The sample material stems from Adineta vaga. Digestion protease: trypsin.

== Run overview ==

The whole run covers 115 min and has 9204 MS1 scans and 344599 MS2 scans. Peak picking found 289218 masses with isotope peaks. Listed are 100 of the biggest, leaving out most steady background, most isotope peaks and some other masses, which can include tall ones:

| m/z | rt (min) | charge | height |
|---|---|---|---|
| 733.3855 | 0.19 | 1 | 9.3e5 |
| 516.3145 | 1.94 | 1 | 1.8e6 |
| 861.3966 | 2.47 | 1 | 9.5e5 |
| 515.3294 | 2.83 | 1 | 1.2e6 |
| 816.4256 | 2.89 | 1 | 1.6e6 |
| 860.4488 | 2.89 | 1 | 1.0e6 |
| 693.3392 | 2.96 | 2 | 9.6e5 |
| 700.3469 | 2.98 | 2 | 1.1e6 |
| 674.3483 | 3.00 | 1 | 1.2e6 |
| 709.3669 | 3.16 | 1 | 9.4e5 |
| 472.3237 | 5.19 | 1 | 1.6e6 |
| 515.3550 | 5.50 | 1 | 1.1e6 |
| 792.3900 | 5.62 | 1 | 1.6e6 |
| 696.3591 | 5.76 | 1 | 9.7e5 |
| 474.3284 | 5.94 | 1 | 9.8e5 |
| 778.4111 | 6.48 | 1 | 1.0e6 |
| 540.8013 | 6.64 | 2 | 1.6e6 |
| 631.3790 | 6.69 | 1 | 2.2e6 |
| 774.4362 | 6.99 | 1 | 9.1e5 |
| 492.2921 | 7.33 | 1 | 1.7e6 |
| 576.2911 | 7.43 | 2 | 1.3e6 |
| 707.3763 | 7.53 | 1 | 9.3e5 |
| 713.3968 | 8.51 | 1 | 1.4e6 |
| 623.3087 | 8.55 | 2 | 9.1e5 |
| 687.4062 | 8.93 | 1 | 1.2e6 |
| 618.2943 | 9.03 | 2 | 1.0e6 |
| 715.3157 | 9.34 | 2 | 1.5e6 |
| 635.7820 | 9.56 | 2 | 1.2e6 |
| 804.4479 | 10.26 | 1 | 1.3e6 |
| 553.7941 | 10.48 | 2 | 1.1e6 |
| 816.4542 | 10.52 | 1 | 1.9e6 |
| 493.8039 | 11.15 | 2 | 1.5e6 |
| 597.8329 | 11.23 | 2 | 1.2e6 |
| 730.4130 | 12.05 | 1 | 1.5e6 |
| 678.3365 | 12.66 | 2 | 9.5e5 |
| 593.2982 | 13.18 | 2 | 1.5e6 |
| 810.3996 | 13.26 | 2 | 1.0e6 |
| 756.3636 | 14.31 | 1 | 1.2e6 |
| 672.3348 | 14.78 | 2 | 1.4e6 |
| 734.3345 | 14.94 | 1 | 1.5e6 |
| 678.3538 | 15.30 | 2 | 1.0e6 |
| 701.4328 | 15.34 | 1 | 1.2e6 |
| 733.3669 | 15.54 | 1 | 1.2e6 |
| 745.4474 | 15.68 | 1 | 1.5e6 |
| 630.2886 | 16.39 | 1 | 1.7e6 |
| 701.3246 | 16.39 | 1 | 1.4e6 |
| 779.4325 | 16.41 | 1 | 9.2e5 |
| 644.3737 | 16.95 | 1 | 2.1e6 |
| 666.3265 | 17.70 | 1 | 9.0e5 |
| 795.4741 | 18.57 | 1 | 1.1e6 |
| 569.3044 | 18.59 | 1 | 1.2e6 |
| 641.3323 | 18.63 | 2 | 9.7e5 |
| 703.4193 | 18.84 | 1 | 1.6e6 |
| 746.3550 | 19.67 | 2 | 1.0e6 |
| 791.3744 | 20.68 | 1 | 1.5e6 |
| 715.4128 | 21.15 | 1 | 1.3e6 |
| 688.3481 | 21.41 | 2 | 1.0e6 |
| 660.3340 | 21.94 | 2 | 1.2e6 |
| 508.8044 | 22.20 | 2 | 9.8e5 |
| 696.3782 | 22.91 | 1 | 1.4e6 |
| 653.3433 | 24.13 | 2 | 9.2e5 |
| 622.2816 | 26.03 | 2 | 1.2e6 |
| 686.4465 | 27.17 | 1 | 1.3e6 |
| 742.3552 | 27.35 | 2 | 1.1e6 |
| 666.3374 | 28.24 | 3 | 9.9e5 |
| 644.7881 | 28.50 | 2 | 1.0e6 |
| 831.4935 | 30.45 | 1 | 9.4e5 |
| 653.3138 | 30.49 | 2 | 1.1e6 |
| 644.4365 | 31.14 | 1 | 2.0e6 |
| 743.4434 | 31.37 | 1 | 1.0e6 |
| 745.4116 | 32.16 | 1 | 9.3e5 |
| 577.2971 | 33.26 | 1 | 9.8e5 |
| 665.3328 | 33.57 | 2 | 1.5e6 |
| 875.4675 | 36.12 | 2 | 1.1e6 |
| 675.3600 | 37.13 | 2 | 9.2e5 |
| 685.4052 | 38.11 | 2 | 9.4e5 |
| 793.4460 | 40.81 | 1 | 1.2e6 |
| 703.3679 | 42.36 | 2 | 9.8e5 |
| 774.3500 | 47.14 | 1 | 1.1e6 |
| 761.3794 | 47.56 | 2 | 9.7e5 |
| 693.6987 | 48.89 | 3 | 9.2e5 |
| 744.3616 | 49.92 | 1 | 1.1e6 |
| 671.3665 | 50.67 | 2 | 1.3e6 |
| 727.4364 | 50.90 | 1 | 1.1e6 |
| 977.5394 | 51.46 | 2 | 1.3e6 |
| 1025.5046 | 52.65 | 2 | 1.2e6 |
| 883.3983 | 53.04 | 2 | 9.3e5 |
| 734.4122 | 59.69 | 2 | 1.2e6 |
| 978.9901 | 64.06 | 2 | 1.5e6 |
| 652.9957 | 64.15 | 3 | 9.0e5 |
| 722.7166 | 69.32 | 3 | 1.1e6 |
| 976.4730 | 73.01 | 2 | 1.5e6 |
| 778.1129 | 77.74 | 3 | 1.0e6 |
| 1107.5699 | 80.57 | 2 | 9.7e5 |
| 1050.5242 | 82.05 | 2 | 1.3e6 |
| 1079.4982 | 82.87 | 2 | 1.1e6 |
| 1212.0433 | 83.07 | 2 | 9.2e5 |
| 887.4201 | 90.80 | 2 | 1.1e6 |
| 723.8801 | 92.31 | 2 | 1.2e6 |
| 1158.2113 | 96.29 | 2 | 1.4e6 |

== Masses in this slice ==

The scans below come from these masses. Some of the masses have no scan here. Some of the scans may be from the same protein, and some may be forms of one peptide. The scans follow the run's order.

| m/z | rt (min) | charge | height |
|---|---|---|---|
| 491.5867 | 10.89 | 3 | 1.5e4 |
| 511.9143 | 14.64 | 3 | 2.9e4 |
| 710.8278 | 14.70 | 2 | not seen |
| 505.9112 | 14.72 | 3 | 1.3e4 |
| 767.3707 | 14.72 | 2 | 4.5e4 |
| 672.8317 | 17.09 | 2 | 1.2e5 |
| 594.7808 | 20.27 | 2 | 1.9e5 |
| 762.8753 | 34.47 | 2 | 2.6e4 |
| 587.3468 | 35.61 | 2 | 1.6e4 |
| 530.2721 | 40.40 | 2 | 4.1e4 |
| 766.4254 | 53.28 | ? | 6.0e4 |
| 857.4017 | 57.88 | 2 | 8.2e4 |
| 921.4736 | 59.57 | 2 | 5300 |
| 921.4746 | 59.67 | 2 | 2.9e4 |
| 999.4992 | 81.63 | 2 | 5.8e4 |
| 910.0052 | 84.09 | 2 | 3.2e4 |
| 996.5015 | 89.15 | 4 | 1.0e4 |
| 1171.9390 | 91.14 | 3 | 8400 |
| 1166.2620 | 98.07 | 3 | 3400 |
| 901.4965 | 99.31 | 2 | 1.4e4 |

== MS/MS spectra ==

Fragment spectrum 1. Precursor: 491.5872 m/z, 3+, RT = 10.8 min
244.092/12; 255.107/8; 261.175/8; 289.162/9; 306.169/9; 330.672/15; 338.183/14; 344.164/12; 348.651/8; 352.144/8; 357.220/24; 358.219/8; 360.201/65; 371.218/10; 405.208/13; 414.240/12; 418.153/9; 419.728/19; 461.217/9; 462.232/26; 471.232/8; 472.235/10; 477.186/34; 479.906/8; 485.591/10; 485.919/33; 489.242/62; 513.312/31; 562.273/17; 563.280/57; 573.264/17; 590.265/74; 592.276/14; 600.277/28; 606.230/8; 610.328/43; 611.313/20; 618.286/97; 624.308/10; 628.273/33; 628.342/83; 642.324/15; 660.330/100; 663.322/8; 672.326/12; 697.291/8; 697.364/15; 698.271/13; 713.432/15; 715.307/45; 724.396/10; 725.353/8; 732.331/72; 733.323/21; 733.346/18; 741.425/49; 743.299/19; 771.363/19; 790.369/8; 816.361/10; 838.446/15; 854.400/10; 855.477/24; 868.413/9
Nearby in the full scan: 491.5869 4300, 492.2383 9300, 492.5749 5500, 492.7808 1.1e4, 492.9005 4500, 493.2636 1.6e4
Assignment: KRIDDLNEEANR (secure)
Protein: UBC core domain-containing protein (EDS130_LOCUS29209, A0A815BT20, Adineta ricciae)
Peak identities:
- y5, 618.286
- b5, 628.342
- y6, 732.331
- y3, 360.201
- y4, 489.242
- b6, 741.425
- y6-NH3, 715.307
- b5-H2O, 610.328
- prec-NH3 3+, 485.919
- b4, 513.312
- y5-H2O, 600.277
- b7, 855.477
- b5-NH3, 611.313
- b7-NH3 2+, 419.728
- a6, 713.432
- b7-NH3, 838.446
- int NE, 244.092
- b6 2+, 371.218
- b6-NH3, 724.396
- prec-H2O 3+, 485.591
- y2, 289.162
- y4-H2O, 471.232

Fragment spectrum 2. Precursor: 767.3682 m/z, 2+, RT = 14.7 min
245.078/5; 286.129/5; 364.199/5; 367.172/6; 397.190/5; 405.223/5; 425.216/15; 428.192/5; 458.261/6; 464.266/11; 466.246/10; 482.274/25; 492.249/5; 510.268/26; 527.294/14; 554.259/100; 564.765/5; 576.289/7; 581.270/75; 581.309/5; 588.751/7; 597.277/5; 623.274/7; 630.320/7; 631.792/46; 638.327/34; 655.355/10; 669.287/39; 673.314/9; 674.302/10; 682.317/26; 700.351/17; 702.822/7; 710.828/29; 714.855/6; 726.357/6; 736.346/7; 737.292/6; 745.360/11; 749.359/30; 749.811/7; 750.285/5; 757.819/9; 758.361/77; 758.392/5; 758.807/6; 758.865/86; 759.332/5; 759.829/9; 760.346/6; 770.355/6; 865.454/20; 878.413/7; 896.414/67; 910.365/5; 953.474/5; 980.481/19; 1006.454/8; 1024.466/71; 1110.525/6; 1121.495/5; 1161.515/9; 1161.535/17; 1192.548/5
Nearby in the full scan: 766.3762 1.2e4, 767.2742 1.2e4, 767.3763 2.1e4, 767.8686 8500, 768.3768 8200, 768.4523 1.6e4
Assignment: LGTTHQQVDEYSR (secure)
Protein: UBC core domain-containing protein (EDS130_LOCUS29209, A0A815BT20, Adineta ricciae)
Peak identities:
- y4, 554.259
- prec-H2O 2+ isotope, 758.865
- prec-H2O 2+, 758.361
- y9 2+, 581.270
- y8, 1024.466
- y7, 896.414
- y10 2+, 631.792
- y5, 669.287
- b6, 638.327
- b7-NH3, 749.359
- y12 2+, 710.828
- b5, 510.268
- y11 2+, 682.317
- a5, 482.274
- b8, 865.454
- b9, 980.481
- y9, 1161.535
- y3, 425.216
- y11-H2O 2+, 673.314
- y8-H2O, 1006.454
- y10-NH3 2+, 623.274
- int THQ, 367.172
- int DE, 245.078

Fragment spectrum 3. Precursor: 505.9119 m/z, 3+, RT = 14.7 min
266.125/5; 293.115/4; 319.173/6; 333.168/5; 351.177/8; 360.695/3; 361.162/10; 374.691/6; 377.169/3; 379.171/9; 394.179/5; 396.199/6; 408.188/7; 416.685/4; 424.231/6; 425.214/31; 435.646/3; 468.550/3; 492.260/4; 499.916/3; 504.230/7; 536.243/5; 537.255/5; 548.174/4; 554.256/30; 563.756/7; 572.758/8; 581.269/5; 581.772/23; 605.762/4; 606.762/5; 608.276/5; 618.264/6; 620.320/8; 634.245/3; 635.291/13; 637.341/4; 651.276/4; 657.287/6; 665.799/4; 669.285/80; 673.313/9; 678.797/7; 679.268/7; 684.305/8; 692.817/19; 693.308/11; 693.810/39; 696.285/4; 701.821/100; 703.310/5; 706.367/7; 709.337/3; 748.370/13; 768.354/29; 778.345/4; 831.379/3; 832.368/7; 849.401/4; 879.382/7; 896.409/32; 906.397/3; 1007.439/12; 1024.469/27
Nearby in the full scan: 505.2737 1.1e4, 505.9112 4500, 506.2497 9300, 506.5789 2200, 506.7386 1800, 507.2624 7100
Assignment: LGT[Dehydrated]THQQVDEYSR (uncertain); LGTT[Dehydrated]HQQVDEYSR (uncertain)
Protein: UBC core domain-containing protein (EDS130_LOCUS29209, A0A815BT20, Adineta ricciae)
Peak identities for the first candidate:
- y12 2+, 701.821
- y5, 669.285
- y7, 896.409
- y3, 425.214
- y4, 554.256
- y6, 768.354
- y8, 1024.469
- y12-H2O 2+, 692.817
- b7, 748.370
- y8-NH3, 1007.439
- y12-NH3 2+, 693.308
- y11 2+, 673.313
- int GT[Dehydrated]TH, 379.171
- y9-NH3 2+, 572.758
- b6, 620.320
- y8-NH3 2+, 504.230
- y7-NH3, 879.382
- y3-NH3, 408.188
- b7 2+, 374.691
- b8 2+, 424.231
- y9 2+, 581.269
- b10-H2O 2+, 537.255
- int HQ, 266.125
- y4-H2O, 536.243
- int EY, 293.115
- y5-H2O, 651.276
- b5, 492.260
- prec-H2O 3+, 499.916

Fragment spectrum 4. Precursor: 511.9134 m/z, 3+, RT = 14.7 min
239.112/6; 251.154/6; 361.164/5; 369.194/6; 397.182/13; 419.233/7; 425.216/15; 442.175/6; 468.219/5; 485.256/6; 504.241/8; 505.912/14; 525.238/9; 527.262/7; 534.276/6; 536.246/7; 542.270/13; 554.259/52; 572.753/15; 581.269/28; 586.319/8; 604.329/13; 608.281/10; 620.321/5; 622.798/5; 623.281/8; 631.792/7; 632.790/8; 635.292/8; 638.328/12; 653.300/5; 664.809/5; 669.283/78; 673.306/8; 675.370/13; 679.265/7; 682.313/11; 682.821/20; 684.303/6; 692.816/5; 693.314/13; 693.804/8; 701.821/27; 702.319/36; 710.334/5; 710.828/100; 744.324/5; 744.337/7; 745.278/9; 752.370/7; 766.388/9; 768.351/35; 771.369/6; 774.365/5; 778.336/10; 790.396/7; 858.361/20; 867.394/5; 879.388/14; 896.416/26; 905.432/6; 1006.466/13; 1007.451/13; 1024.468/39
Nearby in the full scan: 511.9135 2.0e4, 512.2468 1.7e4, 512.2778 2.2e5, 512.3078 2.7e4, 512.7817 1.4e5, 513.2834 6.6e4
Same neutral mass as scan 2, at another charge and at about the same time. Recurring here: scan 2's y4, y5, y7, y8, y9 2+, y10 2+, y11 2+ and y12 2+.
Assignment: LGTTHQQVDEYSR (secure)
Protein: UBC core domain-containing protein (EDS130_LOCUS29209, A0A815BT20, Adineta ricciae)
Peak identities:
- y12 2+, 710.828
- y5, 669.283
- y4, 554.259
- y8, 1024.468
- y12-NH3 2+, 702.319
- y6, 768.351
- y9 2+, 581.269
- y12-H2O 2+, 701.821
- y7, 896.416
- y9-NH3 2+, 572.753
- y3, 425.216
- y7-NH3, 879.388
- prec-H2O 3+, 505.912
- int GTTH, 397.182
- y8-NH3, 1007.451
- y8-H2O, 1006.466
- b6, 638.328
- y11 2+, 682.313
- b7, 766.388
- y10-NH3 2+, 623.281
- y11-H2O 2+, 673.306
- y4-H2O, 536.246
- y10 2+, 631.792
- b6-H2O, 620.321
- int TTHQ, 468.219

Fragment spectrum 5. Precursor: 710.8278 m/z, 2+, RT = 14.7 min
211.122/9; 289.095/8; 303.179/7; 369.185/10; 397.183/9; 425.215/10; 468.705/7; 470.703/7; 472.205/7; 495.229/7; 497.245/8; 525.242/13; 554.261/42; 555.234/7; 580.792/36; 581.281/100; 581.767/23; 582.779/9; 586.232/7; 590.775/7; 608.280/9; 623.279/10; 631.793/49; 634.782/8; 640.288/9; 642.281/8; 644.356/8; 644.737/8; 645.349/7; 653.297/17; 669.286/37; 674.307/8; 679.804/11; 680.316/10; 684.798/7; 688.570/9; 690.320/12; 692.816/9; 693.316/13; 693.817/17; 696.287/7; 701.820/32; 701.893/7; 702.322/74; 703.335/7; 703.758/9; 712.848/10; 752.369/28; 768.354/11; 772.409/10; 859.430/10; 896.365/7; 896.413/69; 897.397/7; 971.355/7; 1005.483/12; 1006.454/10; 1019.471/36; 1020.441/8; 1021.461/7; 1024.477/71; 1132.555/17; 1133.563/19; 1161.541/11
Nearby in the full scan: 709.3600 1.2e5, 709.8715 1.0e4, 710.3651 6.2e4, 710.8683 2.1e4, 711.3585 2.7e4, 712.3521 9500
Against scan 4, this peptide measures about 113.08 Da lighter. Recurring here: scan 4's y3, y4, y5, y6, y7, y8 and y10 2+. Moved by the same mass: scan 4's b6 to 525.242 (b5 here), b7 to 653.297 (b6 here).
Assignment: GTTHQQVDEYSR (secure)
Protein: UBC core domain-containing protein (EDS130_LOCUS29209, A0A815BT20, Adineta ricciae)
Peak identities:
- prec-NH3 2+, 702.322
- y8, 1024.477
- y7, 896.413
- y10 2+, 631.793
- y4, 554.261
- y5, 669.286
- prec-H2O 2+, 701.820
- b7, 752.369
- b6, 653.297
- b5, 525.242
- y6, 768.354
- y9, 1161.541
- y8-H2O, 1006.454
- y3, 425.215
- y10-NH3 2+, 623.279
- b4, 397.183
- a5, 497.245
- int QVDE, 472.205
- int THQQ, 495.229

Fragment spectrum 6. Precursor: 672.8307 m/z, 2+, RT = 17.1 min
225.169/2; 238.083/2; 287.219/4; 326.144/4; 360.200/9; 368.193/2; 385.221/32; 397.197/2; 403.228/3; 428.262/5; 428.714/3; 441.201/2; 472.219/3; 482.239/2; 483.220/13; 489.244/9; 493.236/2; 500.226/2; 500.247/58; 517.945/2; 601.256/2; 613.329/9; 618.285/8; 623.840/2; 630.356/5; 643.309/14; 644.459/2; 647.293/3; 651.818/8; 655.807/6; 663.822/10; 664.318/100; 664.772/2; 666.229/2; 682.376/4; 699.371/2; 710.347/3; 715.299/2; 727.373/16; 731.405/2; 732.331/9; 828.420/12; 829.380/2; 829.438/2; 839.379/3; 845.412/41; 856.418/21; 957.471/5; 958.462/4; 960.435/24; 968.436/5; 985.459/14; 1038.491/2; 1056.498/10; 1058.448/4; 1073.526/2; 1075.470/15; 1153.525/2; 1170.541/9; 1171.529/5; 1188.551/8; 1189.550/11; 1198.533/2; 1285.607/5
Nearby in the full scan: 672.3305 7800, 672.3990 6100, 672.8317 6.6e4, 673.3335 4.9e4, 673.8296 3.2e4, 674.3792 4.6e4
Compared with scan 1, the neutral mass is about 128.09 Da lighter. Shared peaks include scan 1's y3, y4, y5 and y6. Shifted by that mass: that scan's b4 to 385.221 (b3 here), b5 to 500.247 (b4 here), b6 to 613.329 (b5 here), b7 to 727.373 (b6 here).
Assignment: RIDDLNEEANR (secure)
Protein: UBC core domain-containing protein (EDS130_LOCUS29209, A0A815BT20, Adineta ricciae)
Peak identities:
- prec-NH3 2+, 664.318
- b4, 500.247
- y7, 845.412
- b3, 385.221
- y8, 960.435
- b7, 856.418
- b6, 727.373
- y9, 1075.470
- b8, 985.459
- b4-NH3, 483.220
- a7, 828.420
- y10 isotope, 1189.550
- prec-H2O 2+, 663.822
- b9, 1056.498
- b10, 1170.541
- b5, 613.329
- y4, 489.244
- y3, 360.200
- y6, 732.331
- y5, 618.285
- y10, 1188.551
- b8-NH3, 968.436
- a8, 957.471
- y10-NH3, 1171.529
- y9-NH3, 1058.448
- b7 2+, 428.714
- y4-NH3, 472.219
- b6-NH3, 710.347
- y6-NH3, 715.299
- b3-NH3, 368.193
- b9-H2O, 1038.491
- y5-NH3, 601.256
- b10-NH3, 1153.525
- b4-H2O, 482.239
- b8 2+, 493.236

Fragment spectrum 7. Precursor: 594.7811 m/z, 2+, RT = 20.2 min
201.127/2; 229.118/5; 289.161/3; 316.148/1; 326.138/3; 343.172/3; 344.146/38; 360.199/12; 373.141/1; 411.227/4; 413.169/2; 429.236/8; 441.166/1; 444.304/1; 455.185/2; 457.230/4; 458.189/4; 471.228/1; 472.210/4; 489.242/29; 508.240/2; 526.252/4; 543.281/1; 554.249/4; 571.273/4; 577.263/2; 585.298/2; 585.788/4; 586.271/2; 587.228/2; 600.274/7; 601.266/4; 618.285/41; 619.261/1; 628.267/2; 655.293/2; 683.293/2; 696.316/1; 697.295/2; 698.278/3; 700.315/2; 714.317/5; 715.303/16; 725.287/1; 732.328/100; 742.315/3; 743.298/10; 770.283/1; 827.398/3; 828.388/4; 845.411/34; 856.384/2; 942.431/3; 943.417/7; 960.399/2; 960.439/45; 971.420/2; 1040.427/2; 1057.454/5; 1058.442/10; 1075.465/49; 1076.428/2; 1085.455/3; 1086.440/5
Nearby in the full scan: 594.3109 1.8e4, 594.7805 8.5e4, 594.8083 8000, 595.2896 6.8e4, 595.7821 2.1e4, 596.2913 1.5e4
Relative to scan 6, this peptide measures about 156.10 Da lighter. The peaks in common include that scan's y3, y4, y5, y6, y7, y8 and y9. Moved by the same mass: scan 6's b3 to 229.118 (b2 here), b4 to 344.146 (b3 here), b5 to 457.230 (b4 here), b6 to 571.273 (b5 here), b7 to 700.315 (b6 here).
Assignment: IDDLNEEANR (secure)
Protein: UBC core domain-containing protein (EDS130_LOCUS29209, A0A815BT20, Adineta ricciae)
Peak identities:
- y6, 732.328
- y9, 1075.465
- y8, 960.439
- y5, 618.285
- b3, 344.146
- y7, 845.411
- y4, 489.242
- y6-NH3, 715.303
- y3, 360.199
- y9-NH3, 1058.442
- a4, 429.236
- y5-H2O, 600.274
- y8-NH3, 943.417
- y9-H2O, 1057.454
- y6-H2O, 714.317
- b2, 229.118
- int DDLN, 458.189
- b4, 457.230
- b5, 571.273
- y7-NH3, 828.388
- b5-NH3, 554.249
- b3-H2O, 326.138
- y3-NH3, 343.172
- y2, 289.161
- y7-H2O, 827.398
- y8-H2O, 942.431
- b6-NH3, 683.293
- b6, 700.315
- prec-NH3 2+, 586.271
- a3, 316.148
- a5, 543.281
- y4-H2O, 471.228

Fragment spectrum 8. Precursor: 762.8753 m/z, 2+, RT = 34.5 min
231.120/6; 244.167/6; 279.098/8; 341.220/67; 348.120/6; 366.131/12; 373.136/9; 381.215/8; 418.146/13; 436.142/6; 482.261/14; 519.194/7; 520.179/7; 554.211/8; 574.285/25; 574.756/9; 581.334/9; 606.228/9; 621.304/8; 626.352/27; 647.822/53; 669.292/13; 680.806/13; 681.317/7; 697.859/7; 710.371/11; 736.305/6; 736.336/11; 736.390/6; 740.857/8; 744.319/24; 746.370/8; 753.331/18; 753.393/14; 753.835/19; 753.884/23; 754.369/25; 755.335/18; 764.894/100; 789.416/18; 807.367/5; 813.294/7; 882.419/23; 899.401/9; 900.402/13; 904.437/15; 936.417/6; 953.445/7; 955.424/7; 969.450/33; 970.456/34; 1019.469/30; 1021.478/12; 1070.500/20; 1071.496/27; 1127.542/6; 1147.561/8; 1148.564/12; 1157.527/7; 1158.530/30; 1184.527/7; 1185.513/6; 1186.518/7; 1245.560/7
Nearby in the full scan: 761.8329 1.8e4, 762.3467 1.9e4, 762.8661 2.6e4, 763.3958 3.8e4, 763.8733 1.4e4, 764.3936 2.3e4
Assignment: MVFKDDYPSTPPK (secure)
Protein: UBC core domain-containing protein (EDS130_LOCUS29209, A0A815BT20, Adineta ricciae)
Peak identities:
- y3, 341.220
- y11 2+, 647.822
- y9, 1019.469
- y6, 626.352
- y10 2+, 574.285
- prec-NH3 2+, 754.369
- y7, 789.416
- y8, 904.437
- b12-H2O 2+, 680.806
- b6, 736.336
- b7, 899.401
- b5, 621.304
- y10, 1147.561
- b10, 1184.527
- b12-NH3 2+, 681.317
- y2, 244.167
- b2, 231.120

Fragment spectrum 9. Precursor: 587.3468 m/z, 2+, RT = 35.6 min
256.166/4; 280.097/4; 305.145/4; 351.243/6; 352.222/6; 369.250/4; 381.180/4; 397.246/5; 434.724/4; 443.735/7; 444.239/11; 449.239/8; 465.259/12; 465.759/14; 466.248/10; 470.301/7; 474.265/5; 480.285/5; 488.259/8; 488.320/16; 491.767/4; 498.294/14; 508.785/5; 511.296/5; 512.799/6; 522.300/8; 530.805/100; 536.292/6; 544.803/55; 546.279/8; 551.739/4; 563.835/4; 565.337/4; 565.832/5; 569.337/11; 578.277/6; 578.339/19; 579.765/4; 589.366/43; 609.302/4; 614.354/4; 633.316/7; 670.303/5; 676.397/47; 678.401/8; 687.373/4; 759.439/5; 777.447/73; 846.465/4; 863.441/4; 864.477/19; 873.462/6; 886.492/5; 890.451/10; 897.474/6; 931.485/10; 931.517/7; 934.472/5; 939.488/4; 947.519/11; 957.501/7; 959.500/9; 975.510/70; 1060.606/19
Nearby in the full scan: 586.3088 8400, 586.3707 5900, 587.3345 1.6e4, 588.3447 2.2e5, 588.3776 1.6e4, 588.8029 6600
Assignment: LLT[Dehydrated]STSTTVIR (probable)
Protein: UBC core domain-containing protein (EDS130_LOCUS29209, A0A815BT20, Adineta ricciae)
Peak identities:
- y10 2+, 530.805
- y7, 777.447
- y6, 676.397
- y5, 589.366
- prec-H2O 2+, 578.339
- y10, 1060.606
- y8, 864.477
- y4, 488.320
- y9-H2O 2+ isotope, 465.759
- b5, 498.294
- y9-H2O 2+, 465.259
- y9, 947.519
- a5, 470.301
- y9 2+, 474.265
- b5-H2O, 480.285
- b4, 397.246
- y7-H2O, 759.439
- b9, 886.492
- y8-H2O, 846.465
- a4, 369.250

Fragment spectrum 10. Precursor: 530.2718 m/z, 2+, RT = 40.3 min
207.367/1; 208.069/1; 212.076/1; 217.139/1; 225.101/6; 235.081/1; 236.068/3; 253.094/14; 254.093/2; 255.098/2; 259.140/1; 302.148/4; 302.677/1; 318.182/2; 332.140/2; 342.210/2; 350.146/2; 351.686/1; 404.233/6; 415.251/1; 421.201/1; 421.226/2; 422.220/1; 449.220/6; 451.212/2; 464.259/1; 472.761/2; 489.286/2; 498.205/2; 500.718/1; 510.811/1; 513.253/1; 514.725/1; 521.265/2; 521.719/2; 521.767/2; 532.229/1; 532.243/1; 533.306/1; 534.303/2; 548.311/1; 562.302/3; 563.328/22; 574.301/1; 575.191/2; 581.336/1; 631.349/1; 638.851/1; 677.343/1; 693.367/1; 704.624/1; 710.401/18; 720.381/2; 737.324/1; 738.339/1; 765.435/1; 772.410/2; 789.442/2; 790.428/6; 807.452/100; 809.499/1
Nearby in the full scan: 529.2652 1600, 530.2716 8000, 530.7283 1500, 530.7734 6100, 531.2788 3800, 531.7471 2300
Assignment: DHPFGFIAR (secure)
Protein: UBC core domain-containing protein (EDS130_LOCUS29209, A0A815BT20, Adineta ricciae)
Peak identities:
- y7, 807.452
- y5, 563.328
- y6, 710.401
- b2, 253.094
- a2, 225.101
- y7 2+, 404.233
- y7-NH3, 790.428
- int PFGF, 449.220
- int PFG, 302.148
- int PFGFI, 562.302
- prec-NH3 2+, 521.767
- y8 2+, 472.761
- b3-H2O, 332.140
- prec-H2O 2+, 521.265
- int GFI, 318.182
- y4-NH3, 489.286
- y3-NH3, 342.210
- b3, 350.146
- y6-NH3, 693.367
- b2-H2O, 235.081

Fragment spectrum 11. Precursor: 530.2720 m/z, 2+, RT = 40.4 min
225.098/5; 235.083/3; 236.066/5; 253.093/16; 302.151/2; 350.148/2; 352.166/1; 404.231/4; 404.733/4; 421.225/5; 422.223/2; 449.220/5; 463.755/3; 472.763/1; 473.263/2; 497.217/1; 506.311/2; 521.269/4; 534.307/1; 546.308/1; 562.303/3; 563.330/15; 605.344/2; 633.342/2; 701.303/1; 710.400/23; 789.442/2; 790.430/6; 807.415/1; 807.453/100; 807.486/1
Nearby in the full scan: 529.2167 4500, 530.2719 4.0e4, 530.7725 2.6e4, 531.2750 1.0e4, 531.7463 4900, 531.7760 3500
The same precursor as scan 10 and at about the same time. Shared peaks include that scan's b2, b3, y5, y6, y7, y7 2+ and y8 2+.
Assignment: DHPFGFIAR (secure)
Protein: UBC core domain-containing protein (EDS130_LOCUS29209, A0A815BT20, Adineta ricciae)
Peak identities:
- y7, 807.453
- y6, 710.400
- b2, 253.093
- y5, 563.330
- y7-NH3, 790.430
- a2, 225.098
- int PFGF, 449.220
- y7 2+, 404.231
- prec-H2O 2+, 521.269
- b2-H2O, 235.083
- int PFGFI, 562.303
- int PFG, 302.151
- int PFGFIA, 633.342
- y4, 506.311
- b3, 350.148
- y8 2+, 472.763
- int FGF, 352.166
- b6, 701.303
- b4, 497.217
- y5-NH3, 546.308

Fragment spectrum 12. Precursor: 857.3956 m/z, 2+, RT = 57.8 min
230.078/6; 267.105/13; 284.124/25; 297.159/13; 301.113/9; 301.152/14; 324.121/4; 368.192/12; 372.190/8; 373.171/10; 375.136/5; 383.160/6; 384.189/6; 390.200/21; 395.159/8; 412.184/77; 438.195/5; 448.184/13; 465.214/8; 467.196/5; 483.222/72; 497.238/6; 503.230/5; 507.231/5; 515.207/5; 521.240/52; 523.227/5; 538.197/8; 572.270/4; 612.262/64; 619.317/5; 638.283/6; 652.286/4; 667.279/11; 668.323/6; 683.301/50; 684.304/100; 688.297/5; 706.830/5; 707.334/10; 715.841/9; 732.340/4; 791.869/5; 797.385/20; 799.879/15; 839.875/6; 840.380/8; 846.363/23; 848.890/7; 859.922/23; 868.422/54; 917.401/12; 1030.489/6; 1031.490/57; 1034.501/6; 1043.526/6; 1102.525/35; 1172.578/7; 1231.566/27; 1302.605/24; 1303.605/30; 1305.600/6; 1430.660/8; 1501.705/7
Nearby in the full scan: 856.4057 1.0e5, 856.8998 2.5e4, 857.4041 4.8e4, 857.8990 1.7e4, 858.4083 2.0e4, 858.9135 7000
Assignment: DPAQAEAYAIYMQDK (secure)
Protein: UBC core domain-containing protein (EDS130_LOCUS29209, A0A815BT20, Adineta ricciae)
Peak identities:
- y5, 684.304
- b4, 412.184
- b5, 483.222
- b6, 612.262
- y8, 1031.490
- y7, 868.422
- y4, 521.240
- b7, 683.301
- y9, 1102.525
- y11 isotope, 1303.605
- y10, 1231.566
- b3, 284.124
- y11, 1302.605
- b8, 846.363
- y3, 390.200
- y6, 797.385
- y14 2+, 799.879
- b9, 917.401
- int PAQA, 368.192
- y5-NH3, 667.279
- y3-NH3, 373.171
- y12 2+, 715.841
- int YMQD, 538.197
- b4-NH3, 395.159
- y3-H2O, 372.190
- b5-H2O, 465.214
- y12, 1430.660
- prec-NH3 2+, 848.890
- y13, 1501.705
- b10, 1030.489
- int PAQAE, 497.238
- a4, 384.189
- y12-H2O 2+, 706.830
- y4-H2O, 503.230
- int MQD, 375.136

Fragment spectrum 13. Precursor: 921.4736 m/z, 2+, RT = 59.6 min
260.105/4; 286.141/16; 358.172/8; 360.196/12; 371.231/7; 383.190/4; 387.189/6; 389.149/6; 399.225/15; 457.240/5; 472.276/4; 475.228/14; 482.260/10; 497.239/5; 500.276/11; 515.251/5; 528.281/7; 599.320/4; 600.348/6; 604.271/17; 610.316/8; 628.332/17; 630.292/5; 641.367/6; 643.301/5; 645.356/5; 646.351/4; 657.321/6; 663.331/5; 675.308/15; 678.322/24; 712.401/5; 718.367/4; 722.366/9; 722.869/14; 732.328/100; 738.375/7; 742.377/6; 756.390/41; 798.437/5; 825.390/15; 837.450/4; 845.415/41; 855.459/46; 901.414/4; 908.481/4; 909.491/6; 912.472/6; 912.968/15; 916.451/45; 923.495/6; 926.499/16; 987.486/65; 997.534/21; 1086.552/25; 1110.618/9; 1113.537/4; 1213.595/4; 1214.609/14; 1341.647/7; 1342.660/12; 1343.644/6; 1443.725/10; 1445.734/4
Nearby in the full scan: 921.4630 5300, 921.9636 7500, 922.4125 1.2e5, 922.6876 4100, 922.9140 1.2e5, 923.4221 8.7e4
Assignment: VDAITQQVAALGAEDANR (secure)
Protein: UBC core domain-containing protein (EDS130_LOCUS29209, A0A815BT20, Adineta ricciae)
Peak identities:
- y7, 732.328
- y10, 987.486
- b8, 855.459
- y9, 916.451
- b7, 756.390
- y8, 845.415
- y11, 1086.552
- b10, 997.534
- b6, 628.332
- y5, 604.271
- b3, 286.141
- b9, 926.499
- b4, 399.225
- y6, 675.308
- prec-NH3 2+, 912.968
- y12, 1214.609
- y4, 475.228
- y14 2+ isotope, 722.869
- y3, 360.196
- b5, 500.276
- y14, 1443.725
- b5-H2O, 482.260
- b11, 1110.618
- y14 2+, 722.366
- int TQQ, 358.172
- b6-H2O, 610.316
- a4, 371.231
- b7-H2O, 738.375
- prec-H2O 2+, 912.472
- y13-NH3 2+, 663.331
- int TQQV, 457.240
- b8-H2O, 837.450
- a5, 472.276
- b9-H2O, 908.481

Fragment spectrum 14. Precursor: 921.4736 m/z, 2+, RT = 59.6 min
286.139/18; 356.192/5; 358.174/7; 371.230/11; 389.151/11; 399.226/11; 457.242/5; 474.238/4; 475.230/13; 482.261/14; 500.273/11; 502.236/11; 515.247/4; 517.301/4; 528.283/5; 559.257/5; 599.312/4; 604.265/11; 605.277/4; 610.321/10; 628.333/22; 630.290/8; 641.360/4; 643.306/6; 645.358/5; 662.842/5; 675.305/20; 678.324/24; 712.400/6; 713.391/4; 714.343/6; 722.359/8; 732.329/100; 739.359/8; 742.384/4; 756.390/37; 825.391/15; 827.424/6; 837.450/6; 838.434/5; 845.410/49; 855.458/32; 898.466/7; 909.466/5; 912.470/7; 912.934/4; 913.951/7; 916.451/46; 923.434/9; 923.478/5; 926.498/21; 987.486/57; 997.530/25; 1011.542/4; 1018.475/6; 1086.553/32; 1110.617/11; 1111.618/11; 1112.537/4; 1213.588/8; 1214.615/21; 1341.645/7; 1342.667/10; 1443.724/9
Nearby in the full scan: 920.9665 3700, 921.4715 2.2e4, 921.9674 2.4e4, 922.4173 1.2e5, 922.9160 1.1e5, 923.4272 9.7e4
Same precursor as scan 13 and at about the same time. Shared peaks include scan 13's y7, y8, y9, y10, y11, y12, y14 and y14 2+.
Assignment: VDAITQQVAALGAEDANR (secure)
Protein: UBC core domain-containing protein (EDS130_LOCUS29209, A0A815BT20, Adineta ricciae)
Peak identities:
- y7, 732.329
- y10, 987.486
- y8, 845.410
- y9, 916.451
- b7, 756.390
- b8, 855.458
- y11, 1086.553
- b10, 997.530
- b6, 628.333
- y12, 1214.615
- b9, 926.498
- y6, 675.305
- b3, 286.139
- b5-H2O, 482.261
- y4, 475.230
- b4, 399.226
- a4, 371.230
- b11 isotope, 1111.618
- b11, 1110.617
- b5, 500.273
- y5, 604.265
- b6-H2O, 610.321
- y13, 1342.667
- y14, 1443.724
- b7-NH3, 739.359
- y14 2+, 722.359
- int TQQ, 358.174
- prec-H2O 2+, 912.470
- b8-H2O, 837.450
- b8-NH3, 838.434
- b9-NH3, 909.466
- int QQV, 356.192
- int TQQV, 457.242
- y13-H2O 2+, 662.842

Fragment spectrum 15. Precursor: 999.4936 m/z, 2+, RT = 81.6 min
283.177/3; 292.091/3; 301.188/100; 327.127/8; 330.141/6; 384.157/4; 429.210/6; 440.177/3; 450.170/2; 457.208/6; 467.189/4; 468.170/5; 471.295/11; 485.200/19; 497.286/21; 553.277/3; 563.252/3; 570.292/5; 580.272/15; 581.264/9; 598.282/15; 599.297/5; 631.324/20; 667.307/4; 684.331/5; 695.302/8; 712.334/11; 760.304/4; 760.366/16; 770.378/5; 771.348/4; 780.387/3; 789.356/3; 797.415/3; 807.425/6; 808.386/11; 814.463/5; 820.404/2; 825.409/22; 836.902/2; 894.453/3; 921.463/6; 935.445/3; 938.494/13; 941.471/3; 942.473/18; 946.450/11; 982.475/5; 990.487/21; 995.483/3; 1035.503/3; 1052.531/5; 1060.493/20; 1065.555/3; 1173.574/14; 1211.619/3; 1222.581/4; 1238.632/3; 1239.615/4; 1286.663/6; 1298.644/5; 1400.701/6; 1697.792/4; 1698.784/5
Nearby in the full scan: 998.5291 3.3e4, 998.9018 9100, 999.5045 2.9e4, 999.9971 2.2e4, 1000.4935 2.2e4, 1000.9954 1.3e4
Assignment: NPDGTLNLLNWEC[Carbamidomethyl]GIPGK (secure)
Protein: UBC core domain-containing protein (EDS130_LOCUS29209, A0A815BT20, Adineta ricciae)
Peak identities:
- y3, 301.188
- b8, 825.409
- prec-H2O 2+, 990.487
- y9, 1060.493
- y6, 631.324
- b5, 485.200
- y17 2+, 942.473
- y7, 760.366
- b6, 598.282
- b6-H2O, 580.272
- y10, 1173.574
- b9, 938.494
- y8, 946.450
- b7, 712.334
- b8-NH3, 808.386
- y5, 471.295
- b6-NH3, 581.264
- b3, 327.127
- b7-NH3, 695.302
- b9-NH3, 921.463
- y12, 1400.701
- y11, 1286.663
- a5, 457.208
- b15 isotope, 1698.784
- a6, 570.292
- b5-NH3, 468.170
- b10, 1052.531
- a7, 684.331
- b15, 1697.792
- b4, 384.157
- b5-H2O, 467.189
- y3-H2O, 283.177
- b10-NH3, 1035.503
- b11, 1238.632
- a8, 797.415

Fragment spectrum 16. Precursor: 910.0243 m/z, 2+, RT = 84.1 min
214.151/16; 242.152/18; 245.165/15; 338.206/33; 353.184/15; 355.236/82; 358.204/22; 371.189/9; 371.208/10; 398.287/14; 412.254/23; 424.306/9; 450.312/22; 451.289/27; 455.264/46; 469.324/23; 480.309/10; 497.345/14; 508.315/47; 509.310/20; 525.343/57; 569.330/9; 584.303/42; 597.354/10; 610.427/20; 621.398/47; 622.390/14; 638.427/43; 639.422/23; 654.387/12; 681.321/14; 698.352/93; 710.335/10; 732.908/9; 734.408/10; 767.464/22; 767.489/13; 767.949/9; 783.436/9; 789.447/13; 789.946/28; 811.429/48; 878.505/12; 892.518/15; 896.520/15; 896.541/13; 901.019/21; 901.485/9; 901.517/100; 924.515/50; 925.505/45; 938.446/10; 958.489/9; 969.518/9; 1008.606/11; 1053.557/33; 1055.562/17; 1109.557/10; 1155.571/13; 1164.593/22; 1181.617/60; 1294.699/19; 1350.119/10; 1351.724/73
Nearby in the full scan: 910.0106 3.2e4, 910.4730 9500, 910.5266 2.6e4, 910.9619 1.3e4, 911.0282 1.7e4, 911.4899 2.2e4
Assignment: QILLGIQELLNEPNPK (secure)
Protein: UBC core domain-containing protein (EDS130_LOCUS29209, A0A815BT20, Adineta ricciae)
Peak identities:
- prec-NH3 2+, 901.517
- y6, 698.352
- b3, 355.236
- y12, 1351.724
- y10, 1181.617
- b5, 525.343
- y8, 924.515
- y7, 811.429
- b5-NH3, 508.315
- b6-NH3, 621.398
- y4, 455.264
- b6, 638.427
- y5, 584.303
- y9, 1053.557
- b3-NH3, 338.206
- b4-NH3, 451.289
- int LGIQ, 412.254
- b4-H2O, 450.312
- y3, 358.204
- y10-NH3, 1164.593
- prec-H2O 2+, 901.019
- a6, 610.427
- y11, 1294.699
- b2, 242.152
- a2, 214.151
- a5, 497.345
- y6-NH3, 681.321
- y14 2+, 789.447
- b8-NH3, 878.505
- b9, 1008.606
- y13 2+, 732.908

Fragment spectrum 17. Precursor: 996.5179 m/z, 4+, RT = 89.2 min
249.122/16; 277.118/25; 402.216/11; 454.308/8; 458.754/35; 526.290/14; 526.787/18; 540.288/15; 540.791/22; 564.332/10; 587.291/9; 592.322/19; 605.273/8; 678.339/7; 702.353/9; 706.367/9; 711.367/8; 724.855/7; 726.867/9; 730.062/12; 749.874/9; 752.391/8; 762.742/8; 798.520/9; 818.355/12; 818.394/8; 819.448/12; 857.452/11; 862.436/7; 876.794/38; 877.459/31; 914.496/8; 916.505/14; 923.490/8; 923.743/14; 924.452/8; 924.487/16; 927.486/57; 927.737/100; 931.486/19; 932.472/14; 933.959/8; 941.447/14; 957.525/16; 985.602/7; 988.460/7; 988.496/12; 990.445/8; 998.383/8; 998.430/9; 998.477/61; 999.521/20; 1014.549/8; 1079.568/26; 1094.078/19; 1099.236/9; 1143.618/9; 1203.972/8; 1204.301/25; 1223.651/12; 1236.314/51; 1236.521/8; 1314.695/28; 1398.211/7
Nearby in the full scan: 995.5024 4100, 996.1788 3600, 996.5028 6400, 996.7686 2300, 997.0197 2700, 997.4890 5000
Assignment: FEPPLFHPNIYPSGTVC[Carbamidomethyl]LSLLDEEKDWRPAITIK (probable)
Protein: UBC core domain-containing protein (EDS130_LOCUS29209, A0A815BT20, Adineta ricciae)
Peak identities:
- y32 4+ isotope, 927.737
- y32 4+, 927.486
- y32 3+, 1236.314
- y23 3+, 876.794
- y23 2+, 1314.695
- y31 3+ isotope, 1204.301
- b2, 277.118
- y18 2+, 1094.078
- int PPLFH, 592.322
- y16 2+, 957.525
- a2, 249.122
- y14 2+, 857.452
- y7, 798.520
- int PLFHPN, 706.367
- b12 2+, 726.867
- y19 2+, 1143.618
- y19 3+, 762.742
- y31 3+, 1203.972
- b11 2+, 678.339

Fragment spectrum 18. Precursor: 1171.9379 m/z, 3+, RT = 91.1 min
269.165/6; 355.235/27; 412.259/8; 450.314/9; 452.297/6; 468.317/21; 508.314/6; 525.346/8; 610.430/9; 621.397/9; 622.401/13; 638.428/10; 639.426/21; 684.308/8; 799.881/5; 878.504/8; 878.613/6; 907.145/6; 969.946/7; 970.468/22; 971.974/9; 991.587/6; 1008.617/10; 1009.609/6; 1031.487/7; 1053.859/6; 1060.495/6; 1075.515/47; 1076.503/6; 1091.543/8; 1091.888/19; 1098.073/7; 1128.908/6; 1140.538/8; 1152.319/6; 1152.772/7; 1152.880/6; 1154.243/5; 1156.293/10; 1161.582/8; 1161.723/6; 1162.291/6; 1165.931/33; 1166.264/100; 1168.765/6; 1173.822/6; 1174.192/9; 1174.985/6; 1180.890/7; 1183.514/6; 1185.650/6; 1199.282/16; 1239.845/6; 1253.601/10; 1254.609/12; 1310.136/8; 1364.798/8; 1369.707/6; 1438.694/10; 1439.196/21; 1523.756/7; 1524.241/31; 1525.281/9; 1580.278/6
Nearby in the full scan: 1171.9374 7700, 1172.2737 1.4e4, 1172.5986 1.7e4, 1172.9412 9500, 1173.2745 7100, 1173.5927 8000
Compared with scan 16, this peptide measures about 1694.76 Da heavier. Shared peaks include scan 16's b3, b5, b6 and b9. Moved by the same mass, divided by the ion's charge: scan 16's y13 2+ to 1580.278 (y28 2+ here).
Assignment: QILLGIQELLNEPNPKDPAQAEAYAIYMQDK (probable)
Protein: UBC core domain-containing protein (EDS130_LOCUS29209, A0A815BT20, Adineta ricciae)
Peak identities:
- prec-NH3 3+, 1166.264
- y19 2+, 1075.515
- prec-H2O 3+, 1165.931
- b3, 355.235
- b4, 468.317
- y25 2+ isotope, 1439.196
- b9, 1008.617
- y25 2+, 1438.694
- b6, 638.428
- y22 2+, 1253.601
- b6-NH3, 621.397
- b4-H2O, 450.314
- a6, 610.430
- y23 2+, 1310.136
- y5, 684.308
- b5, 525.346
- int LGIQ, 412.259
- b8-NH3, 878.504
- b12, 1364.798
- y27 2+, 1523.756
- b20-NH3 2+, 1098.073
- y8, 1031.487
- b5-NH3, 508.314
- b9-NH3, 991.587
- y28 2+, 1580.278
- y28 3+, 1053.859
- y14 2+, 799.881

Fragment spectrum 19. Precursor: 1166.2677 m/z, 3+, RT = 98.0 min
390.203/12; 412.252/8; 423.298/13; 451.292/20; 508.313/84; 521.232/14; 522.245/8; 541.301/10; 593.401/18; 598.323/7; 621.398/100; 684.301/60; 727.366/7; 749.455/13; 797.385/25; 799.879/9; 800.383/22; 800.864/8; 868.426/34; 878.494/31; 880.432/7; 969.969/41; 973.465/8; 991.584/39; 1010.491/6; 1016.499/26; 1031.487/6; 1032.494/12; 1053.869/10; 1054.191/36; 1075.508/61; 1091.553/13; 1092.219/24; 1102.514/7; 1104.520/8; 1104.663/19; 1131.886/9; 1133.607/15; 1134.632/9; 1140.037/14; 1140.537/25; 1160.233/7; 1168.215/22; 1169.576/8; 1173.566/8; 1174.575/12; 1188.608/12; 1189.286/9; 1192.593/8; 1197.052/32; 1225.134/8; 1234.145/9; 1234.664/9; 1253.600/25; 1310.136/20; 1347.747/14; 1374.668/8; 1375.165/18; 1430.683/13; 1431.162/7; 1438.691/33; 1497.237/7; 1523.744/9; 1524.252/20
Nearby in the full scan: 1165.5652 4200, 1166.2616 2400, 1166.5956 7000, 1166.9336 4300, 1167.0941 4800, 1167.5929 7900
Against scan 18, this peptide measures about 17.01 Da lighter. Recurring here: scan 18's y5, y8, y14 2+, y19 2+, y22 2+, y23 2+, y25 2+ and y27 2+.
Assignment: [Gln->pyro-Glu]-QILLGIQELLNEPNPKDPAQAEAYAIYMQDK (secure)
Protein: UBC core domain-containing protein (EDS130_LOCUS29209, A0A815BT20, Adineta ricciae)
Peak identities:
- b6, 621.398
- b5, 508.313
- y19 2+, 1075.508
- y5, 684.301
- y17 2+, 969.969
- b9, 991.584
- y7, 868.426
- y25 2+, 1438.691
- y21 2+, 1197.052
- b8, 878.494
- y20 2+ isotope, 1140.537
- y6, 797.385
- y22 2+, 1253.600
- b4, 451.292
- y23 2+, 1310.136
- y27 2+ isotope, 1524.252
- b10, 1104.663
- y24 2+ isotope, 1375.165
- a6, 593.401
- b21 2+, 1133.607
- b12, 1347.747
- y20 2+, 1140.037
- y4, 521.232
- y29 3+, 1091.553
- y12, 1430.683
- b7, 749.455
- a4, 423.298
- y3, 390.203
- y27 2+, 1523.744
- y14 2+, 799.879
- y24 2+, 1374.668
- b23-NH3 2+, 1225.134
- int LGIQ, 412.252
- y9, 1102.514
- y8, 1031.487

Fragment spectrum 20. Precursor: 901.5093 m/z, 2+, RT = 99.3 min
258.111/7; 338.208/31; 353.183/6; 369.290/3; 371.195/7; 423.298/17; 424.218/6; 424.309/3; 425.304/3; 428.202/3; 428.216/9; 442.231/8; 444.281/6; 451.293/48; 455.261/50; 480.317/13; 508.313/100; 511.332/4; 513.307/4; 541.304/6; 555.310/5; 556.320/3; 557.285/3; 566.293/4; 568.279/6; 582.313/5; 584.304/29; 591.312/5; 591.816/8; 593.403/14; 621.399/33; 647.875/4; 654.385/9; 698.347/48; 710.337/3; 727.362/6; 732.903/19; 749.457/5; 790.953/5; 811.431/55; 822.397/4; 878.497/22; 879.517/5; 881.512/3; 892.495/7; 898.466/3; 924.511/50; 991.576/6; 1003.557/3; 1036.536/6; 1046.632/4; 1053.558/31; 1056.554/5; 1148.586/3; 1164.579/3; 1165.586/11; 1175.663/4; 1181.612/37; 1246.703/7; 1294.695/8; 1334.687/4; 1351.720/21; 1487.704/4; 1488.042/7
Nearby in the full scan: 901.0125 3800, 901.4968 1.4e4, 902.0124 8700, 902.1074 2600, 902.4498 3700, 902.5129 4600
Relative to scan 16, the neutral mass is about 17.03 Da lighter. The peaks in common include that scan's y6, y7, y8, y9, y10, y11, y12 and y13 2+. Moved by the same mass: scan 16's b3 to 338.208, b5 to 508.313, b6 to 621.399, b9 to 991.576.
Assignment: [Gln->pyro-Glu]-QILLGIQELLNEPNPK (secure)
Protein: UBC core domain-containing protein (EDS130_LOCUS29209, A0A815BT20, Adineta ricciae)
Peak identities:
- b5, 508.313
- y7, 811.431
- y4, 455.261
- y8, 924.511
- y6, 698.347
- b4, 451.293
- y10, 1181.612
- b6, 621.399
- y9, 1053.558
- b3, 338.208
- y5, 584.304
- b8, 878.497
- y12, 1351.720
- y13 2+, 732.903
- a4, 423.298
- a6, 593.403
- a5, 480.317
- int GIQE, 428.216
- y11, 1294.695
- prec-H2O 2+, 892.495
- y9-NH3, 1036.536
- b9, 991.576
- y10-H2O 2+, 582.313
- b7, 749.457
- y10 2+, 591.312
- y5-H2O, 566.293
- y12-NH3, 1334.687
- y10-NH3, 1164.579
Probably mixed in: EQLAIAEFASALLSIPK [z=2] - b3 371.195, b4 442.231, y4 444.281, b5 555.310, y10 1046.632, y11 1175.663, y12 1246.703

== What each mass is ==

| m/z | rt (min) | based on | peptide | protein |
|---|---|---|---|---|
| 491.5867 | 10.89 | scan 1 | KRIDDLNEEANR | UBC core domain-containing protein (A0A815BT20) |
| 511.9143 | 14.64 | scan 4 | LGTTHQQVDEYSR | UBC core domain-containing protein (A0A815BT20) |
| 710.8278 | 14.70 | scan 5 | GTTHQQVDEYSR | UBC core domain-containing protein (A0A815BT20) |
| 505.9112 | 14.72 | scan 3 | LGT[Dehydrated]THQQVDEYSR (site uncertain) | UBC core domain-containing protein (A0A815BT20) |
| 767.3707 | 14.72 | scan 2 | LGTTHQQVDEYSR | UBC core domain-containing protein (A0A815BT20) |
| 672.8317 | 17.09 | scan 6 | RIDDLNEEANR | UBC core domain-containing protein (A0A815BT20) |
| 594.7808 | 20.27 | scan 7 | IDDLNEEANR | UBC core domain-containing protein (A0A815BT20) |
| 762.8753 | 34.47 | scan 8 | MVFKDDYPSTPPK | UBC core domain-containing protein (A0A815BT20) |
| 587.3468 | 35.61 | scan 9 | LLT[Dehydrated]STSTTVIR | UBC core domain-containing protein (A0A815BT20) |
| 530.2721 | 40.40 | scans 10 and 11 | DHPFGFIAR | UBC core domain-containing protein (A0A815BT20) |
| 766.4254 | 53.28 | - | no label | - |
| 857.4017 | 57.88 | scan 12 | DPAQAEAYAIYMQDK | UBC core domain-containing protein (A0A815BT20) |
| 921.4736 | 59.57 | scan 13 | VDAITQQVAALGAEDANR | UBC core domain-containing protein (A0A815BT20) |
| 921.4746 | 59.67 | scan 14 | VDAITQQVAALGAEDANR | UBC core domain-containing protein (A0A815BT20) |
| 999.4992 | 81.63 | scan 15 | NPDGTLNLLNWEC[Carbamidomethyl]GIPGK | UBC core domain-containing protein (A0A815BT20) |
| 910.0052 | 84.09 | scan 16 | QILLGIQELLNEPNPK | UBC core domain-containing protein (A0A815BT20) |
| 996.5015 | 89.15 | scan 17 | FEPPLFHPNIYPSGTVC[Carbamidomethyl]LSLLDEEKDWRPAITIK | UBC core domain-containing protein (A0A815BT20) |
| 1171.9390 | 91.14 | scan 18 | QILLGIQELLNEPNPKDPAQAEAYAIYMQDK | UBC core domain-containing protein (A0A815BT20) |
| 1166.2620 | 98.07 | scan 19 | [Gln->pyro-Glu]-QILLGIQELLNEPNPKDPAQAEAYAIYMQDK | UBC core domain-containing protein (A0A815BT20) |
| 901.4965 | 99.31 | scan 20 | [Gln->pyro-Glu]-QILLGIQELLNEPNPK | UBC core domain-containing protein (A0A815BT20) |

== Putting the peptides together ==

- Scans 1, 2, 3, 4, 5, 6, 7, 8, 9, 10, 11, 12, 13, 14, 15, 16, 17, 18, 19 and 20: 14 peptides of UBC core domain-containing protein (EDS130_LOCUS29209, A0A815BT20, Adineta ricciae). These scans cover residues 19-27, 31-48, 62-74, 77-141, 215-227, 309-320 and 337-365 of its 402 residues.